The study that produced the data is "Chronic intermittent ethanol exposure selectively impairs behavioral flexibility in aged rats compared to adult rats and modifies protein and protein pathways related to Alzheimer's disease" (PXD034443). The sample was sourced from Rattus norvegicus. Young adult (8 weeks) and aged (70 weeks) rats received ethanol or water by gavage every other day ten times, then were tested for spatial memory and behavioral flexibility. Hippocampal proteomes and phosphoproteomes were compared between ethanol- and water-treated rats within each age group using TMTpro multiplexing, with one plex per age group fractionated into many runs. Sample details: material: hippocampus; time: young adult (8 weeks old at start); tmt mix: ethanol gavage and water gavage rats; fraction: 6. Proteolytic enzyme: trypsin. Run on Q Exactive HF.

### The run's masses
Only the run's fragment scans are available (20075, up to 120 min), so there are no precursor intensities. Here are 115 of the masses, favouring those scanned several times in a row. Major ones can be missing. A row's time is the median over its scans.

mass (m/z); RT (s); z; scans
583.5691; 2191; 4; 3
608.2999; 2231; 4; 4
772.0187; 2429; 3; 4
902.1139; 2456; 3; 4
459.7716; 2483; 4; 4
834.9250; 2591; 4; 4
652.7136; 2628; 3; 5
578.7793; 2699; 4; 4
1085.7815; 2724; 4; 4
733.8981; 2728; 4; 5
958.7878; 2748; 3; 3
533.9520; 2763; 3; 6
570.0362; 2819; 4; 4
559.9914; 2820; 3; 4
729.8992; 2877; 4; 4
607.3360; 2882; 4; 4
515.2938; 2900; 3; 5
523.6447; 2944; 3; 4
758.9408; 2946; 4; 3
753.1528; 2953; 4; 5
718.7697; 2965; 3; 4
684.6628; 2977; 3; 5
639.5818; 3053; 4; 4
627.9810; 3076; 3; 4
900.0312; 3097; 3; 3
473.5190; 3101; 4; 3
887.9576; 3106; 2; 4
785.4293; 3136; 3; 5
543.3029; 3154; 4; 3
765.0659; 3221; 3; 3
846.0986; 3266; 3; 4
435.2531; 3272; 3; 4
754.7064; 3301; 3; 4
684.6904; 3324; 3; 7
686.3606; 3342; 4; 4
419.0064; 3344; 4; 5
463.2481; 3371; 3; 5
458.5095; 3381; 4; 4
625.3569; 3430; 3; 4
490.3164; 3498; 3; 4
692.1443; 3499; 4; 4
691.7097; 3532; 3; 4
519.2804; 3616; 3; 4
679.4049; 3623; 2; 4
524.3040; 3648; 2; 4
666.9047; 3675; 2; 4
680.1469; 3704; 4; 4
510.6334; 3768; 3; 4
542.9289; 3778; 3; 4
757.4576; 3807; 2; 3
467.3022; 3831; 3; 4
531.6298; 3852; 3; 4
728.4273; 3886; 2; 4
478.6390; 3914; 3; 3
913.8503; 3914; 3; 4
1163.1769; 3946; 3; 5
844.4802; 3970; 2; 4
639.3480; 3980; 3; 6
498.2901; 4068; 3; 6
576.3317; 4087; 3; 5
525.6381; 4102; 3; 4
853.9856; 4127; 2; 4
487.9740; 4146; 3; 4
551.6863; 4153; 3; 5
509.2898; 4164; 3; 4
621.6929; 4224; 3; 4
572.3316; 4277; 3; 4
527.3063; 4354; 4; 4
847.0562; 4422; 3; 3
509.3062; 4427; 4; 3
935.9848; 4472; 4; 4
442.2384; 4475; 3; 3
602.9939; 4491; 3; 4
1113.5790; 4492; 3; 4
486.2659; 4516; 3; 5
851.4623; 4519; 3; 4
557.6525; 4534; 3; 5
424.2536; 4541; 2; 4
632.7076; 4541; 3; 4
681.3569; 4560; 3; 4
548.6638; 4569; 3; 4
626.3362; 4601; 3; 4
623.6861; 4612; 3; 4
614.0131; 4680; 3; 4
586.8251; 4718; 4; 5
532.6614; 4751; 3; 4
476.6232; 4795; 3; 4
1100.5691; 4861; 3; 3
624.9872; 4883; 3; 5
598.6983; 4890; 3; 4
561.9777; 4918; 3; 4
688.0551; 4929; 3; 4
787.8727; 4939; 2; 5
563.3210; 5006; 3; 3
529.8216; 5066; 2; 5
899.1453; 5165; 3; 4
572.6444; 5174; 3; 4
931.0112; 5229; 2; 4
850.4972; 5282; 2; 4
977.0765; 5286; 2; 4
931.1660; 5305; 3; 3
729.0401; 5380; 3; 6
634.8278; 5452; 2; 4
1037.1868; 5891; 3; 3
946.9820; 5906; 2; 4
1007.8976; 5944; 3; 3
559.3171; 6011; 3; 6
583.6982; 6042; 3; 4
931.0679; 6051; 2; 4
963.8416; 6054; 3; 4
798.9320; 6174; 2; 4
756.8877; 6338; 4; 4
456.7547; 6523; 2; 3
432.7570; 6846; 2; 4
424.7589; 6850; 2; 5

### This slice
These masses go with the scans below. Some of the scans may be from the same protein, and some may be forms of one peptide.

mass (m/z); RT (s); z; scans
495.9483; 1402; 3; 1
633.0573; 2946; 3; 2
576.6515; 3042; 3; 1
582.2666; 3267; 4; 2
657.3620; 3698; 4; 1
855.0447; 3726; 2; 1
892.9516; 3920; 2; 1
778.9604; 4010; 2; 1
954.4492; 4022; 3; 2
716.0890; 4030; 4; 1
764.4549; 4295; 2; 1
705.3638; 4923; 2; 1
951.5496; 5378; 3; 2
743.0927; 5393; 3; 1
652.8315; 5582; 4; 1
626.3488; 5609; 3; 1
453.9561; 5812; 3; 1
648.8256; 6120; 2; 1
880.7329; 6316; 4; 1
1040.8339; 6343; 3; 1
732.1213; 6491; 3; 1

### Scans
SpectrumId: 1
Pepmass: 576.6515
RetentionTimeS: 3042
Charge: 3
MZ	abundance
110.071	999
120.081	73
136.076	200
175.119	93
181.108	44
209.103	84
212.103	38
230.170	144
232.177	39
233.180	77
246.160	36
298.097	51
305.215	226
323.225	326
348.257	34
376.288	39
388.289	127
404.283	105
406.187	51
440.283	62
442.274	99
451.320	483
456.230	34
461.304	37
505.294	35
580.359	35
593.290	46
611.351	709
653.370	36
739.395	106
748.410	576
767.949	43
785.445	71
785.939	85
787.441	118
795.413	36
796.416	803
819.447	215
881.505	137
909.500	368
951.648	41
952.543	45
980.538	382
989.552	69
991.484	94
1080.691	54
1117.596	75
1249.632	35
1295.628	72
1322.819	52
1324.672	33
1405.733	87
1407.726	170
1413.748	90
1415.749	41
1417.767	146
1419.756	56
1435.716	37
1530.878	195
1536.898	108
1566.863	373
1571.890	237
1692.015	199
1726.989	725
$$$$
Candidate sequences:
- (tmtpro)-VGDYGLAHC(cam)K(tmtpro) (confidence 0.99)
Fragment ions:
imm H: 110.071
imm Y: 136.076
AH-CO internal: 181.108
AH internal: 209.103
HC(cam) internal: 298.097
cleaved tag: 305.215
a1: 376.288
b1: 404.283
y1: 451.320
b2: 461.304
y2: 611.351
b4: 739.395
y3: 748.410
b5: 796.416
y4: 819.447
a6: 881.505
b6: 909.500
a7: 952.543
b7: 980.538
y6: 989.552
b8: 1117.596
y8-H2O: 1249.632
y9: 1324.672

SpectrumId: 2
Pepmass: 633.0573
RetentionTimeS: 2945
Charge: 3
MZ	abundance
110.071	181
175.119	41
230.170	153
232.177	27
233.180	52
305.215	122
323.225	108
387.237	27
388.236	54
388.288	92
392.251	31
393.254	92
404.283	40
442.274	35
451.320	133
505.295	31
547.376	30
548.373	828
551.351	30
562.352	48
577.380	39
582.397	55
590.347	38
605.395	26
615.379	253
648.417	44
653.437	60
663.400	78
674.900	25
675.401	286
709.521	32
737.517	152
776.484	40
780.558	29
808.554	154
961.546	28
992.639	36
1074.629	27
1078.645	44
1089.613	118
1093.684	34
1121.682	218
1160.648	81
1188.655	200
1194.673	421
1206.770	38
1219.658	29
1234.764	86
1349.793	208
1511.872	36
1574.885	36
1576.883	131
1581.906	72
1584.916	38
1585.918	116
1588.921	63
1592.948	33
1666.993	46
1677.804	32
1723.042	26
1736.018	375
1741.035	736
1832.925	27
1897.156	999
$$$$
Candidate sequences:
- (tmtpro)-K(tmtpro)APSEIDPK(tmtpro) (confidence 0.99)
Fragment ions:
cleaved tag: 305.215
y1: 451.320
y2: 548.373
y3: 663.400
b7 2+: 675.401
a1: 709.521
b1: 737.517
y4: 776.484
a2: 780.558
b2: 808.554
b4: 992.639
y7: 1089.613
a5: 1093.684
b5: 1121.682
y8: 1160.648
a6: 1206.770
b6: 1234.764
b7: 1349.793
precursor: 1897.156

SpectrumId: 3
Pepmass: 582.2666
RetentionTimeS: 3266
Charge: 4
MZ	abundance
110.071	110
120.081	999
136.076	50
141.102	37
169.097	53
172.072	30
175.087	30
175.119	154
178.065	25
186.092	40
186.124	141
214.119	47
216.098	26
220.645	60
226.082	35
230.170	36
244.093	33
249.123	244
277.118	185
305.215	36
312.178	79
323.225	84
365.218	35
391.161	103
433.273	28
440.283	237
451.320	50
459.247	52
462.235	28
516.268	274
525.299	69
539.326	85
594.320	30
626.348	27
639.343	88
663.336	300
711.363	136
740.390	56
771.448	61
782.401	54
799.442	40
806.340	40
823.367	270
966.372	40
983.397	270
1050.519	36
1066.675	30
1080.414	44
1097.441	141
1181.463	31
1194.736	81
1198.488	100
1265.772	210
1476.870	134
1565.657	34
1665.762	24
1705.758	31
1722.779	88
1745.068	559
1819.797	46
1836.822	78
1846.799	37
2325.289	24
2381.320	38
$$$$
Candidate sequences:
- (tmtpro)-FENVNGYTNC(cam)C(cam)FGFHR (confidence 0.99)
Fragment ions:
imm H: 110.071
imm F: 120.081
imm Y: 136.076
NG internal: 172.072
y1: 175.119
NV-CO internal: 186.124
NV internal: 214.119
TN internal: 216.098
EN-H2O internal: 226.082
EN internal: 244.093
cleaved tag: 305.215
y2: 312.178
y3: 459.247
y4: 516.268
y5: 663.336
y6-NH3: 806.340
y6: 823.367
y7-NH3: 966.372
y7: 983.397
y8-NH3: 1080.414
y8: 1097.441
y9-NH3: 1181.463
y9: 1198.488

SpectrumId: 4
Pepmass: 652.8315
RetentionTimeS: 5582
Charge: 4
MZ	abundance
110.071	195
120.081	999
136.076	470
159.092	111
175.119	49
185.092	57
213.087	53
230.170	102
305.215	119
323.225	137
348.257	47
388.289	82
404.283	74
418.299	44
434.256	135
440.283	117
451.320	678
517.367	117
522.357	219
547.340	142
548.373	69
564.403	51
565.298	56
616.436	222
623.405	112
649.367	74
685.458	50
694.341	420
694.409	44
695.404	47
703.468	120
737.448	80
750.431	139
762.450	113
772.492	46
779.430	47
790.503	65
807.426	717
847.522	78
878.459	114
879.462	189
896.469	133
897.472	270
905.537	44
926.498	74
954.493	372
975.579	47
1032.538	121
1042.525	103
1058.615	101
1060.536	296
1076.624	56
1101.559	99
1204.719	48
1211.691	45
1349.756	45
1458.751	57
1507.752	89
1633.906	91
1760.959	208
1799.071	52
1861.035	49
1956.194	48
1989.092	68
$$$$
Candidate sequences:
- (tmtpro)-EMELFFPSSGGC(cam)GPANTAK(tmtpro) (confidence 0.99)
Fragment ions:
imm F: 120.081
PS internal: 185.092
cleaved tag: 305.215
b1: 434.256
y1: 451.320
y2: 522.357
b2: 565.298
y3: 623.405
b3: 694.341
y4: 737.448
a4: 779.430
b4: 807.426
y6: 905.537
a5: 926.498
b5: 954.493
b6: 1101.559
y13: 1507.752

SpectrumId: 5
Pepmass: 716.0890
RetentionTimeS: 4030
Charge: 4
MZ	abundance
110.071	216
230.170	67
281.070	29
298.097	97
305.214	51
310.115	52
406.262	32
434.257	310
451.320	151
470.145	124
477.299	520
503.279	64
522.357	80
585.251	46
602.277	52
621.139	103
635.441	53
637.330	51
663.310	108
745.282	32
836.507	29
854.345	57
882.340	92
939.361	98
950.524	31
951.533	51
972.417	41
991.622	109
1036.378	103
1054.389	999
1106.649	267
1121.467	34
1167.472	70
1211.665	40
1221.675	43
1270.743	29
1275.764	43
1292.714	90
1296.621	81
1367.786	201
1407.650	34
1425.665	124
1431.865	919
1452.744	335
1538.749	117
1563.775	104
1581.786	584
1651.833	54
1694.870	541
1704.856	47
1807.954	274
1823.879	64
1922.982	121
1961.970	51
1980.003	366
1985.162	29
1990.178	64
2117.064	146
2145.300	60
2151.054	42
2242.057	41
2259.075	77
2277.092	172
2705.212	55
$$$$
Candidate sequences:
- (tmtpro)-EC(triox)C(cam)HGDLLEC(cam)ADDRAELAK(tmtpro) (confidence 0.90)
Fragment ions:
imm H: 110.071
C(cam)H internal: 298.097
cleaved tag: 305.214
HGD internal: 310.115
a1: 406.262
b1: 434.257
y1: 451.320
C(cam)HGD internal: 470.145
y2: 522.357
b2: 585.251
y3: 635.441
b3: 745.282
a4: 854.345
b4: 882.340
b5: 939.361
y6: 991.622
b6-H2O: 1036.378
b6: 1054.389
y7: 1106.649
b7: 1167.472
y8: 1221.675
y9: 1292.714
y10: 1452.744
y11-H2O: 1563.775
y11: 1581.786
y12: 1694.870
y13: 1807.954
y14: 1922.982
y15: 1980.003
y16: 2117.064
y17-H2O: 2259.075
y17: 2277.092

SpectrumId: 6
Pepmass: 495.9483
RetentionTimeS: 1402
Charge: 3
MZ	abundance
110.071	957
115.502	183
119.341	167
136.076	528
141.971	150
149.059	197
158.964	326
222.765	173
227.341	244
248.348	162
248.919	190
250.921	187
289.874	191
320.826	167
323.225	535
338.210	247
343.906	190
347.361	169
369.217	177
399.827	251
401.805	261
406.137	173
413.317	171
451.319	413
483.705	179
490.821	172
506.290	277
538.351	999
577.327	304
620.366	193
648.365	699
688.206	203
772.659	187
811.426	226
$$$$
Candidate sequences:
- (tmtpro)-NSAAYHSK(tmtpro) (confidence 0.99)
Fragment ions:
imm H: 110.071
imm Y: 136.076
y3 2+: 338.210
y1: 451.319
b2: 506.290
y2: 538.351
b3: 577.327
a4: 620.366
b4: 648.365
b5: 811.426

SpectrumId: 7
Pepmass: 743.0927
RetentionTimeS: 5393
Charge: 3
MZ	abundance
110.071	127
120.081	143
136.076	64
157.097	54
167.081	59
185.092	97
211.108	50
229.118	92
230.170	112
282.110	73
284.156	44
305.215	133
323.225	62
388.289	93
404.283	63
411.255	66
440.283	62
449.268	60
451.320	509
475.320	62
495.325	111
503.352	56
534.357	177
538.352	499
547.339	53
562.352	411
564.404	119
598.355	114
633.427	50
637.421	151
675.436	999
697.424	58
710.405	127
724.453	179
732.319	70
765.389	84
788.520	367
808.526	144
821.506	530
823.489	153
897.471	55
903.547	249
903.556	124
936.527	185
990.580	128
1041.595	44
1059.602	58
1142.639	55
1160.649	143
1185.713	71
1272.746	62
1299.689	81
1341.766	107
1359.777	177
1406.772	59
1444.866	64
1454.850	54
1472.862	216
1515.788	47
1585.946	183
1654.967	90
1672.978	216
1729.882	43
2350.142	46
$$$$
Candidate sequences:
- (tmtpro)-GSLLIDSSTIDPSVSK(tmtpro) (confidence 0.99)
Fragment ions:
PS-CO internal: 157.097
PS-H2O internal: 167.081
PS internal: 185.092
ID internal: 229.118
cleaved tag: 305.215
y5 2+: 411.255
b2: 449.268
y1: 451.320
a3: 534.357
y2: 538.352
b3: 562.352
y3: 637.421
b4: 675.436
y4: 724.453
b5: 788.520
y5: 821.506
b6: 903.547
y6: 936.527
b7: 990.580
b8-H2O: 1059.602
b9-H2O: 1160.649
b11: 1406.772

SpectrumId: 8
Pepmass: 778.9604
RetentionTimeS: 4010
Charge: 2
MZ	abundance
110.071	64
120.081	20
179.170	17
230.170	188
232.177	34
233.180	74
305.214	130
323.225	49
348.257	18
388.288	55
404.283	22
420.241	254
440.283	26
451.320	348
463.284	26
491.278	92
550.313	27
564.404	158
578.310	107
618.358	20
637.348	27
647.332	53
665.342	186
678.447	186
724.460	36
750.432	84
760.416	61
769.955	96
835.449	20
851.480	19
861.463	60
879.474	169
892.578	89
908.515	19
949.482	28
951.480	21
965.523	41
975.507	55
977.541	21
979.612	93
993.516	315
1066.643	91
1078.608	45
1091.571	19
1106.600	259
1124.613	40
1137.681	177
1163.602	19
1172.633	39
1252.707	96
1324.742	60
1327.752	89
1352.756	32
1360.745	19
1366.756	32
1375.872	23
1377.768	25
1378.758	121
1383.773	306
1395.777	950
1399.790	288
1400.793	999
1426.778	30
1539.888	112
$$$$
Candidate sequences:
- (tmtpro)-DASSLTNLK(tmtpro) (confidence 0.99)
Fragment ions:
cleaved tag: 305.214
b1: 420.241
y1: 451.320
a2: 463.284
b2: 491.278
a3: 550.313
y2: 564.404
b3: 578.310
a4: 637.348
b4-H2O: 647.332
b4: 665.342
y3: 678.447
b5-H2O: 760.416
precursor-H2O 2+: 769.955
a6: 851.480
b6-H2O: 861.463
b6: 879.474
y5: 892.578
a7: 965.523
b7-H2O: 975.507
y6: 979.612
b7: 993.516
y7: 1066.643
a8: 1078.608
b8: 1106.600
y8: 1137.681

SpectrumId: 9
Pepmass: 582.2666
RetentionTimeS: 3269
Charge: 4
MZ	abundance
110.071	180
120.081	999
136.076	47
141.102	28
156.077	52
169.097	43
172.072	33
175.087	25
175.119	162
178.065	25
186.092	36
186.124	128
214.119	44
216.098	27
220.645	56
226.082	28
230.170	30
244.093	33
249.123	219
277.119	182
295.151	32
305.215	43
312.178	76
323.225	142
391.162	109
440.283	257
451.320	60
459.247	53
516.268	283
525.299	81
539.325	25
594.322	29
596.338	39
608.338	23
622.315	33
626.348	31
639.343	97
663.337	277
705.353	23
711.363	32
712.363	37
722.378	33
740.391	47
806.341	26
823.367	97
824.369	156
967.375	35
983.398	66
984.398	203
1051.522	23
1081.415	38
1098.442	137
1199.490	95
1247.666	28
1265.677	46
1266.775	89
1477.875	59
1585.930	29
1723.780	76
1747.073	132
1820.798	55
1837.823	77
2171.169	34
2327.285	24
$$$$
The same precursor as scan 3 and at about the same time. Recurring here: scan 3's y1, y2, y3, y4, y5, y6 and y7.
Candidate sequences:
- (tmtpro)-FENVNGYTNC(cam)C(cam)FGFHR (confidence 0.90)
Fragment ions:
imm H: 110.071
imm F: 120.081
imm Y: 136.076
y1: 175.119
y2-NH3: 295.151
cleaved tag: 305.215
y2: 312.178
y3: 459.247
y4: 516.268
y5: 663.337
y6-NH3: 806.341
y6: 823.367
y7: 983.398

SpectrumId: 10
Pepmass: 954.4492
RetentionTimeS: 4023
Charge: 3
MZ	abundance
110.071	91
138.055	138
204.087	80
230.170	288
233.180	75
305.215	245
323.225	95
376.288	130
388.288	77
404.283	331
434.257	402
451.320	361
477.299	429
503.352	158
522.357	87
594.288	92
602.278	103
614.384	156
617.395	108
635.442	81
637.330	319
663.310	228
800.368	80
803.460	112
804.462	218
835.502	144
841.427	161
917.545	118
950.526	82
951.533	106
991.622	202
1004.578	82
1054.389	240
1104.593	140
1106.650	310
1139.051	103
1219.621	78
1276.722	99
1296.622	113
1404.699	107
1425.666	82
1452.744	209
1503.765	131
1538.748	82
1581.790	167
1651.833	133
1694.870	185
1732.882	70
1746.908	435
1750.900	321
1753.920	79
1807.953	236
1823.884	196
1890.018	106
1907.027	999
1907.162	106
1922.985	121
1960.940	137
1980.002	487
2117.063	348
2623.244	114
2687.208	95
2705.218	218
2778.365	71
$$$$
The same neutral mass as scan 5, at another charge and at about the same time. Shared peaks include that scan's y7, y10, y11, y12, y13, y14, y15 and y16.
Candidate sequences:
- (tmtpro)-EC(triox)C(cam)HGDLLEC(cam)ADDRAELAK(tmtpro) (confidence 0.90)
Fragment ions:
imm H: 110.071
cleaved tag: 305.215
b1: 434.257
y1: 451.320
y2: 522.357
y3: 635.442
y6: 991.622
b6: 1054.389
y7: 1106.650
y17 2+: 1139.051
y10: 1452.744
y11: 1581.790
y12: 1694.870
y13: 1807.953
y14: 1922.985
y15: 1980.002
y16: 2117.063

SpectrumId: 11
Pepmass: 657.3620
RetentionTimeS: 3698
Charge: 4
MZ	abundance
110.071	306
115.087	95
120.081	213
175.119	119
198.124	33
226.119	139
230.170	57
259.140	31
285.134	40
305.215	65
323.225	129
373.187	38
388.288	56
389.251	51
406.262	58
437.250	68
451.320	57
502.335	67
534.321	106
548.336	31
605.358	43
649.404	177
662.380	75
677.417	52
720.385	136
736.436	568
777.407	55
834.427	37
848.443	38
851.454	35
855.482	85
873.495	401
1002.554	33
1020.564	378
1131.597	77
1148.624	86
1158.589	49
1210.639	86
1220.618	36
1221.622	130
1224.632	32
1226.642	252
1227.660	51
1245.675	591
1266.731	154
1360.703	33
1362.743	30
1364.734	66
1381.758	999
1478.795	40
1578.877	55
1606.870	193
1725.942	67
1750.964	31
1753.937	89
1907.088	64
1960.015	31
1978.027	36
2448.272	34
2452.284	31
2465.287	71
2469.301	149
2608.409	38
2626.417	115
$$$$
Candidate sequences:
- (tmtpro)-TQADNK(tmtpro)DPQFHSFIITR (confidence 0.99)
Fragment ions:
imm H: 110.071
imm F: 120.081
y1: 175.119
PQ-CO internal: 198.124
PQ internal: 226.119
y2-NH3: 259.140
FH internal: 285.134
cleaved tag: 305.215
PQF internal: 373.187
y3: 389.251
b1: 406.262
y7 2+: 437.250
y4: 502.335
b2: 534.321
K(tmtpro)D internal: 548.336
b3: 605.358
y5: 649.404
DNK(tmtpro) internal: 662.380
b4: 720.385
y6: 736.436
DNK(tmtpro)D internal: 777.407
b5: 834.427
y7-H2O: 855.482
y7: 873.495
y8-H2O: 1002.554
y8: 1020.564
y9-NH3: 1131.597
y9: 1148.624
y10-H2O: 1227.660
y10: 1245.675
b6: 1266.731
y11: 1360.703
b7-NH3: 1364.734
b7: 1381.758
a9: 1578.877
b9: 1606.870
a10: 1725.942
b10: 1753.937
b12-H2O: 1960.015
b12: 1978.027
precursor: 2626.417

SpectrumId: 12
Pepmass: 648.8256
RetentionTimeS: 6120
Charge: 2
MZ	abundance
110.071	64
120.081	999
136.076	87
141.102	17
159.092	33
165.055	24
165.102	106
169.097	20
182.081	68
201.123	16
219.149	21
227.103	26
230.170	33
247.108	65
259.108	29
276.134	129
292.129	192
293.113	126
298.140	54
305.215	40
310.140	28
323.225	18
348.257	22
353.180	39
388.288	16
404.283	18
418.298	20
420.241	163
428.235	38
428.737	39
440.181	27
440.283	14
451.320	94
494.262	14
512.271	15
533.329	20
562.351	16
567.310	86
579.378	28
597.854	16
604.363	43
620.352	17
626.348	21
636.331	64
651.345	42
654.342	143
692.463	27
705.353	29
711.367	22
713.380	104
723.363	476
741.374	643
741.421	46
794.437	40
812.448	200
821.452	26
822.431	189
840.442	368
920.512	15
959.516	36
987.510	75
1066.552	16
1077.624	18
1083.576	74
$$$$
Candidate sequences:
- (tmtpro)-DFSSVFQY (confidence 0.99)
Fragment ions:
imm F: 120.081
imm Y: 136.076
y1: 182.081
FQ internal: 276.134
y2-H2O: 292.129
y2-NH3: 293.113
cleaved tag: 305.215
y2: 310.140
b1: 420.241
y3-NH3: 440.181
b2: 567.310
a3: 626.348
b3-H2O: 636.331
b3: 654.342
a4: 713.380
b4-H2O: 723.363
b4: 741.374
a5: 812.448
b5-H2O: 822.431
b5: 840.442
a6: 959.516
b6: 987.510

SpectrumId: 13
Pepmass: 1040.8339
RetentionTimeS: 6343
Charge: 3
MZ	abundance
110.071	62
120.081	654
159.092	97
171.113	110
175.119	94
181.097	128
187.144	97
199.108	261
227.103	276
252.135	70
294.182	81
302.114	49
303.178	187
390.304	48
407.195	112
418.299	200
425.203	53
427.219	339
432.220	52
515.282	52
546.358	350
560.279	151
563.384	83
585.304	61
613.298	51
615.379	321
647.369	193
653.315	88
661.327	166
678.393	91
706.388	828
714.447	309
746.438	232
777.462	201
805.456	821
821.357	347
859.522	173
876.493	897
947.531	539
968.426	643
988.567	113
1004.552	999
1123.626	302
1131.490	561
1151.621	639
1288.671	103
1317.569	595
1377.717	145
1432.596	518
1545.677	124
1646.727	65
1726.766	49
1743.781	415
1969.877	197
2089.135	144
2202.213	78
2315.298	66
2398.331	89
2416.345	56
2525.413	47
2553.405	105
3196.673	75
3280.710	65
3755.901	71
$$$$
Candidate sequences:
- (tmtpro)-LQC(cam)VAAGFPEPTIDWYFC(cam)TGAEQR (confidence 0.99)
Fragment ions:
imm F: 120.081
imm W: 159.092
VA internal: 171.113
y1: 175.119
PT-H2O internal: 181.097
PT internal: 199.108
PE internal: 227.103
y4 2+: 252.135
DW internal: 302.114
y2: 303.178
a1: 390.304
b1: 418.299
PEPT internal: 425.203
PTID internal: 427.219
y3: 432.220
b2: 546.358
y5: 560.279
PTIDW internal: 613.298
PEPTID internal: 653.315
y6: 661.327
a3: 678.393
b3: 706.388
a4: 777.462
b4: 805.456
y7: 821.357
b5: 876.493
b6: 947.531
y8: 968.426
b7: 1004.552
a8: 1123.626
y9: 1131.490
b8: 1151.621
y10: 1317.569
b10: 1377.717
y11: 1432.596
y12: 1545.677
y13: 1646.727
y14-NH3: 1726.766
y14: 1743.781
y16: 1969.877

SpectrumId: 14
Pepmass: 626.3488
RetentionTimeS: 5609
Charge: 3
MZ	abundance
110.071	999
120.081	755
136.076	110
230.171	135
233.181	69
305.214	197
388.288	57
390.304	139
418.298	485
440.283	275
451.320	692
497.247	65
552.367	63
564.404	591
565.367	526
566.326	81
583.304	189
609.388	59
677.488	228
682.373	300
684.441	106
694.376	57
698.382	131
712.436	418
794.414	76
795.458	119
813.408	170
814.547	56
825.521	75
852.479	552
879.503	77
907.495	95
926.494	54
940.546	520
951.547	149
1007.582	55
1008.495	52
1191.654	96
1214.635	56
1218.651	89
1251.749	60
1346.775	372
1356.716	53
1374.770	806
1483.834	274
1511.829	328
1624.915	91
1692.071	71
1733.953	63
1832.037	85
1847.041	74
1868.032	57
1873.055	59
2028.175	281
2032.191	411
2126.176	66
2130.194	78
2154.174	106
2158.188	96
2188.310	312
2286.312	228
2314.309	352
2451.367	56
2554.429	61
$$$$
Candidate sequences:
- (tmtpro)-YDVLGVIDSC(cam)K(tmtpro) (confidence 0.99)
Fragment ions:
imm Y: 136.076
cleaved tag: 305.214
a1: 440.283
y1: 451.320
b2: 583.304
b3: 682.373
y3: 698.382
b4: 795.458
y4: 813.408
b5: 852.479
y5: 926.494
b6: 951.547

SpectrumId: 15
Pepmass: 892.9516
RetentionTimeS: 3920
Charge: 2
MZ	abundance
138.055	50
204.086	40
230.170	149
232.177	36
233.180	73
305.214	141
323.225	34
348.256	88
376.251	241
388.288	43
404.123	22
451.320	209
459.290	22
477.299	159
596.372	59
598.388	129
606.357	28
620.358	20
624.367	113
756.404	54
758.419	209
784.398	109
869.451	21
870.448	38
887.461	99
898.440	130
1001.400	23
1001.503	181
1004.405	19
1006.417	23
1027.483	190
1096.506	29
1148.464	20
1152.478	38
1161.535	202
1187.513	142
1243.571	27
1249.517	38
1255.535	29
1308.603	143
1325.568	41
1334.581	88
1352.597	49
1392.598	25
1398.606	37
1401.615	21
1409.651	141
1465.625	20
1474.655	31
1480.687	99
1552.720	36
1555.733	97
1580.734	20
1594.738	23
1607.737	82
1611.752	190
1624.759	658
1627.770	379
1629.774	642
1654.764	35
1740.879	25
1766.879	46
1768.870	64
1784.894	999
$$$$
Candidate sequences:
- (tmtpro)-ATFC(cam)NEC(cam)FK(tmtpro) (confidence 0.99)
Fragment ions:
cleaved tag: 305.214
a1: 348.256
b1: 376.251
C(cam)NE internal: 404.123
y1: 451.320
b2-H2O: 459.290
b2: 477.299
a3: 596.372
y2: 598.388
b3-H2O: 606.357
b3: 624.367
a4: 756.404
y3: 758.419
b4: 784.398
y4-H2O: 869.451
a5: 870.448
y4: 887.461
b5: 898.440
y5: 1001.503
b6: 1027.483
y6: 1161.535
b7: 1187.513
y7: 1308.603
b8: 1334.581
y8: 1409.651
precursor: 1784.894

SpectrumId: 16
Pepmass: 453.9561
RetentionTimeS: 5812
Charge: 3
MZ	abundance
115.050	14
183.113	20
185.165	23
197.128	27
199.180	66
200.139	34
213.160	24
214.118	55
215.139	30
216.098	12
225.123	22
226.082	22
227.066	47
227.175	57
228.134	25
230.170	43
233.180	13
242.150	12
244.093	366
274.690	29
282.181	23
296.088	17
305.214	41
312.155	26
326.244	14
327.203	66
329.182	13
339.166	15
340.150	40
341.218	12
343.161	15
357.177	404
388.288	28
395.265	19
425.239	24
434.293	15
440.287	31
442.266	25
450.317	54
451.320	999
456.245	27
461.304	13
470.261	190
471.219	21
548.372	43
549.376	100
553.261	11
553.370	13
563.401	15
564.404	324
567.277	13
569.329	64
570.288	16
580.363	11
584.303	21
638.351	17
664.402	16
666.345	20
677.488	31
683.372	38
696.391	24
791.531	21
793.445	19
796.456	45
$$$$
Candidate sequences:
- DQLIVNLLK(tmtpro) (confidence 0.99)
Fragment ions:
IV-CO internal: 185.165
LI-CO internal: 199.180
NL-CO internal: 200.139
IV internal: 213.160
VN internal: 214.118
a2: 216.098
b2-H2O: 226.082
b2-NH3: 227.066
LI internal: 227.175
NL internal: 228.134
QL internal: 242.150
b2: 244.093
cleaved tag: 305.214
LIV internal: 326.244
IVN internal: 327.203
a3: 329.182
b3-H2O: 339.166
b3-NH3: 340.150
NLL internal: 341.218
b3: 357.177
y1-NH3: 434.293
LIVN internal: 440.287
a4: 442.266
y1: 451.320
b4: 470.261
y2: 564.404
b5: 569.329
b6-NH3: 666.345
y3: 677.488
b6: 683.372
y4: 791.531
b7: 796.456

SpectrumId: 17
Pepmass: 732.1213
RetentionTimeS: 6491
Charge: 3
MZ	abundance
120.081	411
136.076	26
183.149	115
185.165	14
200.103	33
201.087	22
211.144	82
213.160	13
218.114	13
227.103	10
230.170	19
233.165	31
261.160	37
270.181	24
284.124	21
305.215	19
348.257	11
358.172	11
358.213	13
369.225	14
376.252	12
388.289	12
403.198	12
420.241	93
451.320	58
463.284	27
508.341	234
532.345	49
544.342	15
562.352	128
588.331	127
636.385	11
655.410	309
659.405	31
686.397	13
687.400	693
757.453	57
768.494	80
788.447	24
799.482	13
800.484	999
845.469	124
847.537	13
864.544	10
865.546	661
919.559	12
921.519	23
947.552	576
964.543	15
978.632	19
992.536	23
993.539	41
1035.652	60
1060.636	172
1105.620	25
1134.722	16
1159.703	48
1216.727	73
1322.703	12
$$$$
Candidate sequences:
- (tmtpro)-DPAVLFLVGLPLFGK(tmtpro) (confidence 0.99)
Fragment ions:
imm F: 120.081
LP-CO internal: 183.149
VL-CO internal: 185.165
LP internal: 211.144
VL internal: 213.160
LF-CO internal: 233.165
LF internal: 261.160
LVG internal: 270.181
cleaved tag: 305.215
PLF internal: 358.213
b1: 420.241
y1: 451.320
y2: 508.341
b3: 588.331
y3: 655.410
a4: 659.405
b4: 687.400
y4: 768.494
b5: 800.484
y5: 865.546
a6: 919.559
b6: 947.552
y6: 978.632
y7: 1035.652
b7: 1060.636
y8: 1134.722
b8: 1159.703
b9: 1216.727

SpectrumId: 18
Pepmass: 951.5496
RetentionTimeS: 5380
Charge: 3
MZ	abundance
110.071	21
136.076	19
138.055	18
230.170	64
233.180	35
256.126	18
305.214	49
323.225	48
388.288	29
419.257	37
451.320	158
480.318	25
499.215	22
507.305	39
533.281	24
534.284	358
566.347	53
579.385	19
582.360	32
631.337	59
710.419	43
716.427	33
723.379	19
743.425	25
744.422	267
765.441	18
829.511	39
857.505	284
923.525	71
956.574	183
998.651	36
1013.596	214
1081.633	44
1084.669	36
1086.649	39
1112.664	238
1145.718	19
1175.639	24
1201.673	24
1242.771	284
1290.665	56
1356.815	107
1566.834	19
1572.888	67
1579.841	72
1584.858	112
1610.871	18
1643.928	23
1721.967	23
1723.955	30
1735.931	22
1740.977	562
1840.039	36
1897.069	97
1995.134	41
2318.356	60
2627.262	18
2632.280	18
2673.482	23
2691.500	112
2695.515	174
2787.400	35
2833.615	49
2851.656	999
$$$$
Candidate sequences:
- (tmtpro)-NDPLLVGVPASENPFK(tmtpro)DK(tmtpro) (confidence 0.99)
Fragment ions:
cleaved tag: 305.214
b1: 419.257
y1: 451.320
PLLVG internal: 480.318
PASEN internal: 499.215
b2: 534.284
y2: 566.347
PLLVGV internal: 579.385
b3: 631.337
a4: 716.427
y7 2+: 743.425
b4: 744.422
a5: 829.511
b5: 857.505
b6: 956.574
y3: 998.651
b7: 1013.596
a8: 1084.669
b8: 1112.664
y4: 1145.718
b17 2+: 1201.673
y5: 1242.771
y6: 1356.815
y8: 1572.888
b13: 1610.871
y9: 1643.928
y10-NH3: 1723.955
y10: 1740.977
y11: 1840.039
y12: 1897.069

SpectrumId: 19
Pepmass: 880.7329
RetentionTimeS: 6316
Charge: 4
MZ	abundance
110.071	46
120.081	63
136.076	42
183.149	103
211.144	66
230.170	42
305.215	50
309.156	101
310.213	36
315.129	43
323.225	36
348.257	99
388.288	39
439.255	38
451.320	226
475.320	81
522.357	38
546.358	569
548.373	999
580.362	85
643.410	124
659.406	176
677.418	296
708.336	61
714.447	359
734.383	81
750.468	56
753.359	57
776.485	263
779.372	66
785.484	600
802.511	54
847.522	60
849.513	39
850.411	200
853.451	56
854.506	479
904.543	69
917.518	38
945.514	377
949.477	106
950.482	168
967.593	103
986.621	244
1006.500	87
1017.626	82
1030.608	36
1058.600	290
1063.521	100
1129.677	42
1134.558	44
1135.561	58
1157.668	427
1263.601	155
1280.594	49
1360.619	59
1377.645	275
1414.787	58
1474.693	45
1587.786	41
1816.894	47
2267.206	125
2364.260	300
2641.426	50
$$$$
Candidate sequences:
- (tmtpro)-GLAPAAC(cam)LVPPPWTEAAVGGAENPIVEPK(tmtpro) (confidence 0.99)
Fragment ions:
PI-CO internal: 183.149
PI internal: 211.144
cleaved tag: 305.215
LVP internal: 310.213
AEN internal: 315.129
PIVE internal: 439.255
y1: 451.320
b2: 475.320
b3: 546.358
y2: 548.373
b4: 643.410
y3-H2O: 659.406
y3: 677.418
PPPWTE internal: 708.336
b5: 714.447
y4: 776.485
b6: 785.484
a7: 917.518
b7: 945.514
y6: 986.621
a8: 1030.608
b8: 1058.600
a9: 1129.677
b9: 1157.668
y11: 1414.787

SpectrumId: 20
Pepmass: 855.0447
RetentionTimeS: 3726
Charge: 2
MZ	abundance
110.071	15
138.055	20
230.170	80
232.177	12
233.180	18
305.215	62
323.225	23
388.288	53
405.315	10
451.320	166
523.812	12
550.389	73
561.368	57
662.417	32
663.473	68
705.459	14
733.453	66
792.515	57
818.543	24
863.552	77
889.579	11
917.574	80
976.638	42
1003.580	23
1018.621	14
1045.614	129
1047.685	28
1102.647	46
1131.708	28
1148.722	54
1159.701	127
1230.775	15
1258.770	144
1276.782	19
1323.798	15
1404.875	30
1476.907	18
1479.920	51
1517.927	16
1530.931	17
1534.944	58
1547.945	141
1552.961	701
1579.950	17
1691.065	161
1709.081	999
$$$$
Candidate sequences:
- K(tmtpro)QTALAELVK(tmtpro) (confidence 0.90)
- (tmtpro)-KQTALAELVK(tmtpro) (confidence 0.10)
Fragment ions, taking the likeliest candidate:
cleaved tag: 305.215
a1: 405.315
y1: 451.320
b7 2+: 523.812
y2: 550.389
b2: 561.368
b3: 662.417
y3: 663.473
a4: 705.459
b4: 733.453
y4: 792.515
y5: 863.552
a6: 889.579
b6: 917.574
y6: 976.638
a8: 1131.708
y8: 1148.722
b8: 1159.701
a9: 1230.775
b9: 1258.770
y9: 1276.782
precursor: 1709.081

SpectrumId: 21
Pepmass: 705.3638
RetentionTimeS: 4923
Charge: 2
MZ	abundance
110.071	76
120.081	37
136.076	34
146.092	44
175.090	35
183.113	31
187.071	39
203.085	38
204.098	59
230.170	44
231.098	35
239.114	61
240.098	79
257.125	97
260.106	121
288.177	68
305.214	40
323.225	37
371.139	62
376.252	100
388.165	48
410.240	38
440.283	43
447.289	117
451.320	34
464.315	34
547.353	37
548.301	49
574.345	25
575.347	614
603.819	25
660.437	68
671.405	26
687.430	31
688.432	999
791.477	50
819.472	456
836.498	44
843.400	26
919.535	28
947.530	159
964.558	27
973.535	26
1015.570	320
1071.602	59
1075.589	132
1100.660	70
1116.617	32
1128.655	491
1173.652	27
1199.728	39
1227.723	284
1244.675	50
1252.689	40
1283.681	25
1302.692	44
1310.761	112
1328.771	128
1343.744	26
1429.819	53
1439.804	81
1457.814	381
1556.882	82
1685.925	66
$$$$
Candidate sequences:
- (tmtpro)-AAQLMQQMAN (confidence 0.99)
Fragment ions:
MA-CO internal: 175.090
y2-NH3: 187.071
MA internal: 203.085
y2: 204.098
QQ internal: 257.125
MQ internal: 260.106
cleaved tag: 305.214
b1: 376.252
MQQ internal: 388.165
b2: 447.289
a3: 547.353
b3: 575.347
a4: 660.437
b4-NH3: 671.405
b4: 688.432
a5: 791.477
b5: 819.472
a6: 919.535
b6: 947.530
b7: 1075.589

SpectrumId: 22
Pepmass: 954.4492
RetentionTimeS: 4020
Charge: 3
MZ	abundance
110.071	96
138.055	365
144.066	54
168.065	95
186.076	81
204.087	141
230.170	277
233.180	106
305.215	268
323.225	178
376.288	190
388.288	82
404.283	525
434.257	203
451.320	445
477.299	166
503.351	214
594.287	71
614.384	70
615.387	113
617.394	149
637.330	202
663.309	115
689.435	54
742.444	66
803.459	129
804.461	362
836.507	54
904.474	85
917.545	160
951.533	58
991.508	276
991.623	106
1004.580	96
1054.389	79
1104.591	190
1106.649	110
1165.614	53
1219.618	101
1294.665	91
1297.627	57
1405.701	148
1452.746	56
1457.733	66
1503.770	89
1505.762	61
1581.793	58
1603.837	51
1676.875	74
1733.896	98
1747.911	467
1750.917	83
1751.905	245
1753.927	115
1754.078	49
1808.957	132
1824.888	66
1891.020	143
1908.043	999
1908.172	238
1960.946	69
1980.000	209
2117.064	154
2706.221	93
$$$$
Same precursor as scan 10 and at about the same time. A modification may sit on another residue here, which would move the fragments between the two sites. Recurring here: scan 10's b6, y1, y6, y7, y10, y11, y15 and y16.
Candidate sequences:
- (tmtpro)-EC(cam)C(triox)HGDLLEC(cam)ADDRAELAK(tmtpro) (confidence 0.85)
Fragment ions:
imm H: 110.071
cleaved tag: 305.215
b1: 434.257
y1: 451.320
b2: 594.287
y13 2+: 904.474
y6: 991.623
b6: 1054.389
y7: 1106.649
y10: 1452.746
y11: 1581.793
y15: 1980.000
y16: 2117.064

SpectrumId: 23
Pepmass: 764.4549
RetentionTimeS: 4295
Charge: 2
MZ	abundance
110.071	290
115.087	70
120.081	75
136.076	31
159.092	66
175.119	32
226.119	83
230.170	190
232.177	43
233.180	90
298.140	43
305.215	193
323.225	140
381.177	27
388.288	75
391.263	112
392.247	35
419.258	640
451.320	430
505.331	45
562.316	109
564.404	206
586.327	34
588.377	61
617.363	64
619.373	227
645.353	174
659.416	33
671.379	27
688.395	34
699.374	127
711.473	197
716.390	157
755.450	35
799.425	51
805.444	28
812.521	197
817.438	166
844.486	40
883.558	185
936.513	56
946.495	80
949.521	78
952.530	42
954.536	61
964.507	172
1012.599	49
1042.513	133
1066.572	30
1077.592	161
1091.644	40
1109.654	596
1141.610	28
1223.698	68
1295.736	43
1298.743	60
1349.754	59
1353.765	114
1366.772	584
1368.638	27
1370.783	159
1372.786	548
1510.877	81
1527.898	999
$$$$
Candidate sequences:
- (tmtpro)-NPEATFLK(tmtpro) (confidence 0.99)
Fragment ions:
imm F: 120.081
PEA internal: 298.140
cleaved tag: 305.215
a1: 391.263
b1: 419.258
y1: 451.320
y2: 564.404
a3: 617.363
b3: 645.353
a4: 688.395
y3: 711.473
b4: 716.390
precursor-H2O 2+: 755.450
b5-H2O: 799.425
y4: 812.521
b5: 817.438
y5: 883.558
a6: 936.513
b6-H2O: 946.495
b6: 964.507
y6: 1012.599
b7: 1077.592
y7-H2O: 1091.644
y7: 1109.654
precursor: 1527.898

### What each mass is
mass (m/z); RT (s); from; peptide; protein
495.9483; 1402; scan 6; (tmtpro)-NSAAYHSK(tmtpro); Baiap2
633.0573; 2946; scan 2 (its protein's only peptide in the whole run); (tmtpro)-K(tmtpro)APSEIDPK(tmtpro); Ttc4 (rests on one peptide)
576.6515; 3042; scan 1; (tmtpro)-VGDYGLAHC(cam)K(tmtpro); Aatk
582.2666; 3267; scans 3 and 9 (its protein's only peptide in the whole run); (tmtpro)-FENVNGYTNC(cam)C(cam)FGFHR; Asns (rests on one peptide)
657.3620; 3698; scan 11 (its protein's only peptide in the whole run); (tmtpro)-TQADNK(tmtpro)DPQFHSFIITR; Dennd5b (rests on one peptide)
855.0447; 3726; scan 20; K(tmtpro)QTALAELVK(tmtpro) (site uncertain); Alb
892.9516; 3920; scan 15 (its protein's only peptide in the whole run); (tmtpro)-ATFC(cam)NEC(cam)FK(tmtpro); Trim46 (rests on one peptide)
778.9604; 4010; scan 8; (tmtpro)-DASSLTNLK(tmtpro); Plppr4
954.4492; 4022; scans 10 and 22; (tmtpro)-EC(triox)C(cam)HGDLLEC(cam)ADDRAELAK(tmtpro); Alb
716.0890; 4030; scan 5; (tmtpro)-EC(triox)C(cam)HGDLLEC(cam)ADDRAELAK(tmtpro); Alb
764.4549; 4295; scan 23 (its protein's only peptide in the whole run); (tmtpro)-NPEATFLK(tmtpro); Cracd (rests on one peptide)
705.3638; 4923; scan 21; (tmtpro)-AAQLMQQMAN; Baiap2
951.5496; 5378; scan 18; (tmtpro)-NDPLLVGVPASENPFK(tmtpro)DK(tmtpro); Gng7
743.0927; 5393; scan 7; (tmtpro)-GSLLIDSSTIDPSVSK(tmtpro); Hibadh
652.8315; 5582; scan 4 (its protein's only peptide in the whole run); (tmtpro)-EMELFFPSSGGC(cam)GPANTAK(tmtpro); Nme7 (rests on one peptide)
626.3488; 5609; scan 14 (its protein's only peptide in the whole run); (tmtpro)-YDVLGVIDSC(cam)K(tmtpro); Magi1 (rests on one peptide)
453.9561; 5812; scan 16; DQLIVNLLK(tmtpro); Ldha
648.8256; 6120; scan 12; (tmtpro)-DFSSVFQY; Hibadh
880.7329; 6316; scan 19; (tmtpro)-GLAPAAC(cam)LVPPPWTEAAVGGAENPIVEPK(tmtpro); Aatk
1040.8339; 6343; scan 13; (tmtpro)-LQC(cam)VAAGFPEPTIDWYFC(cam)TGAEQR; Kit
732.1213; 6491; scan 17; (tmtpro)-DPAVLFLVGLPLFGK(tmtpro); Kit

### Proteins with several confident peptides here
- Scans 1 and 19: 2 peptides of Apoptosis-associated tyrosine kinase (Aatk, A0ABK0M0C0). These scans cover residues 279-288 and 766-794 of its 1400 residues.
- Scans 5, 10, 20 and 22: 2 peptides of Albumin (Alb, P02770). These scans cover residues 268-286 and 549-558 of its 608 residues.
- Scans 6 and 21: 2 peptides of BAR/IMD domain-containing adapter protein 2 (Baiap2, Q6GMN2). These scans cover residues 207-214 and 240-249 of its 535 residues.
- Scans 7 and 12: 2 peptides of 3-hydroxyisobutyrate dehydrogenase, mitochondrial (Hibadh, P29266). These scans cover residues 125-140 and 321-328 of its 335 residues.
- Scans 13 and 17: 2 peptides of Mast/stem cell growth factor receptor (Kit, Q63116). These scans cover residues 113-127 and 428-451 of its 978 residues.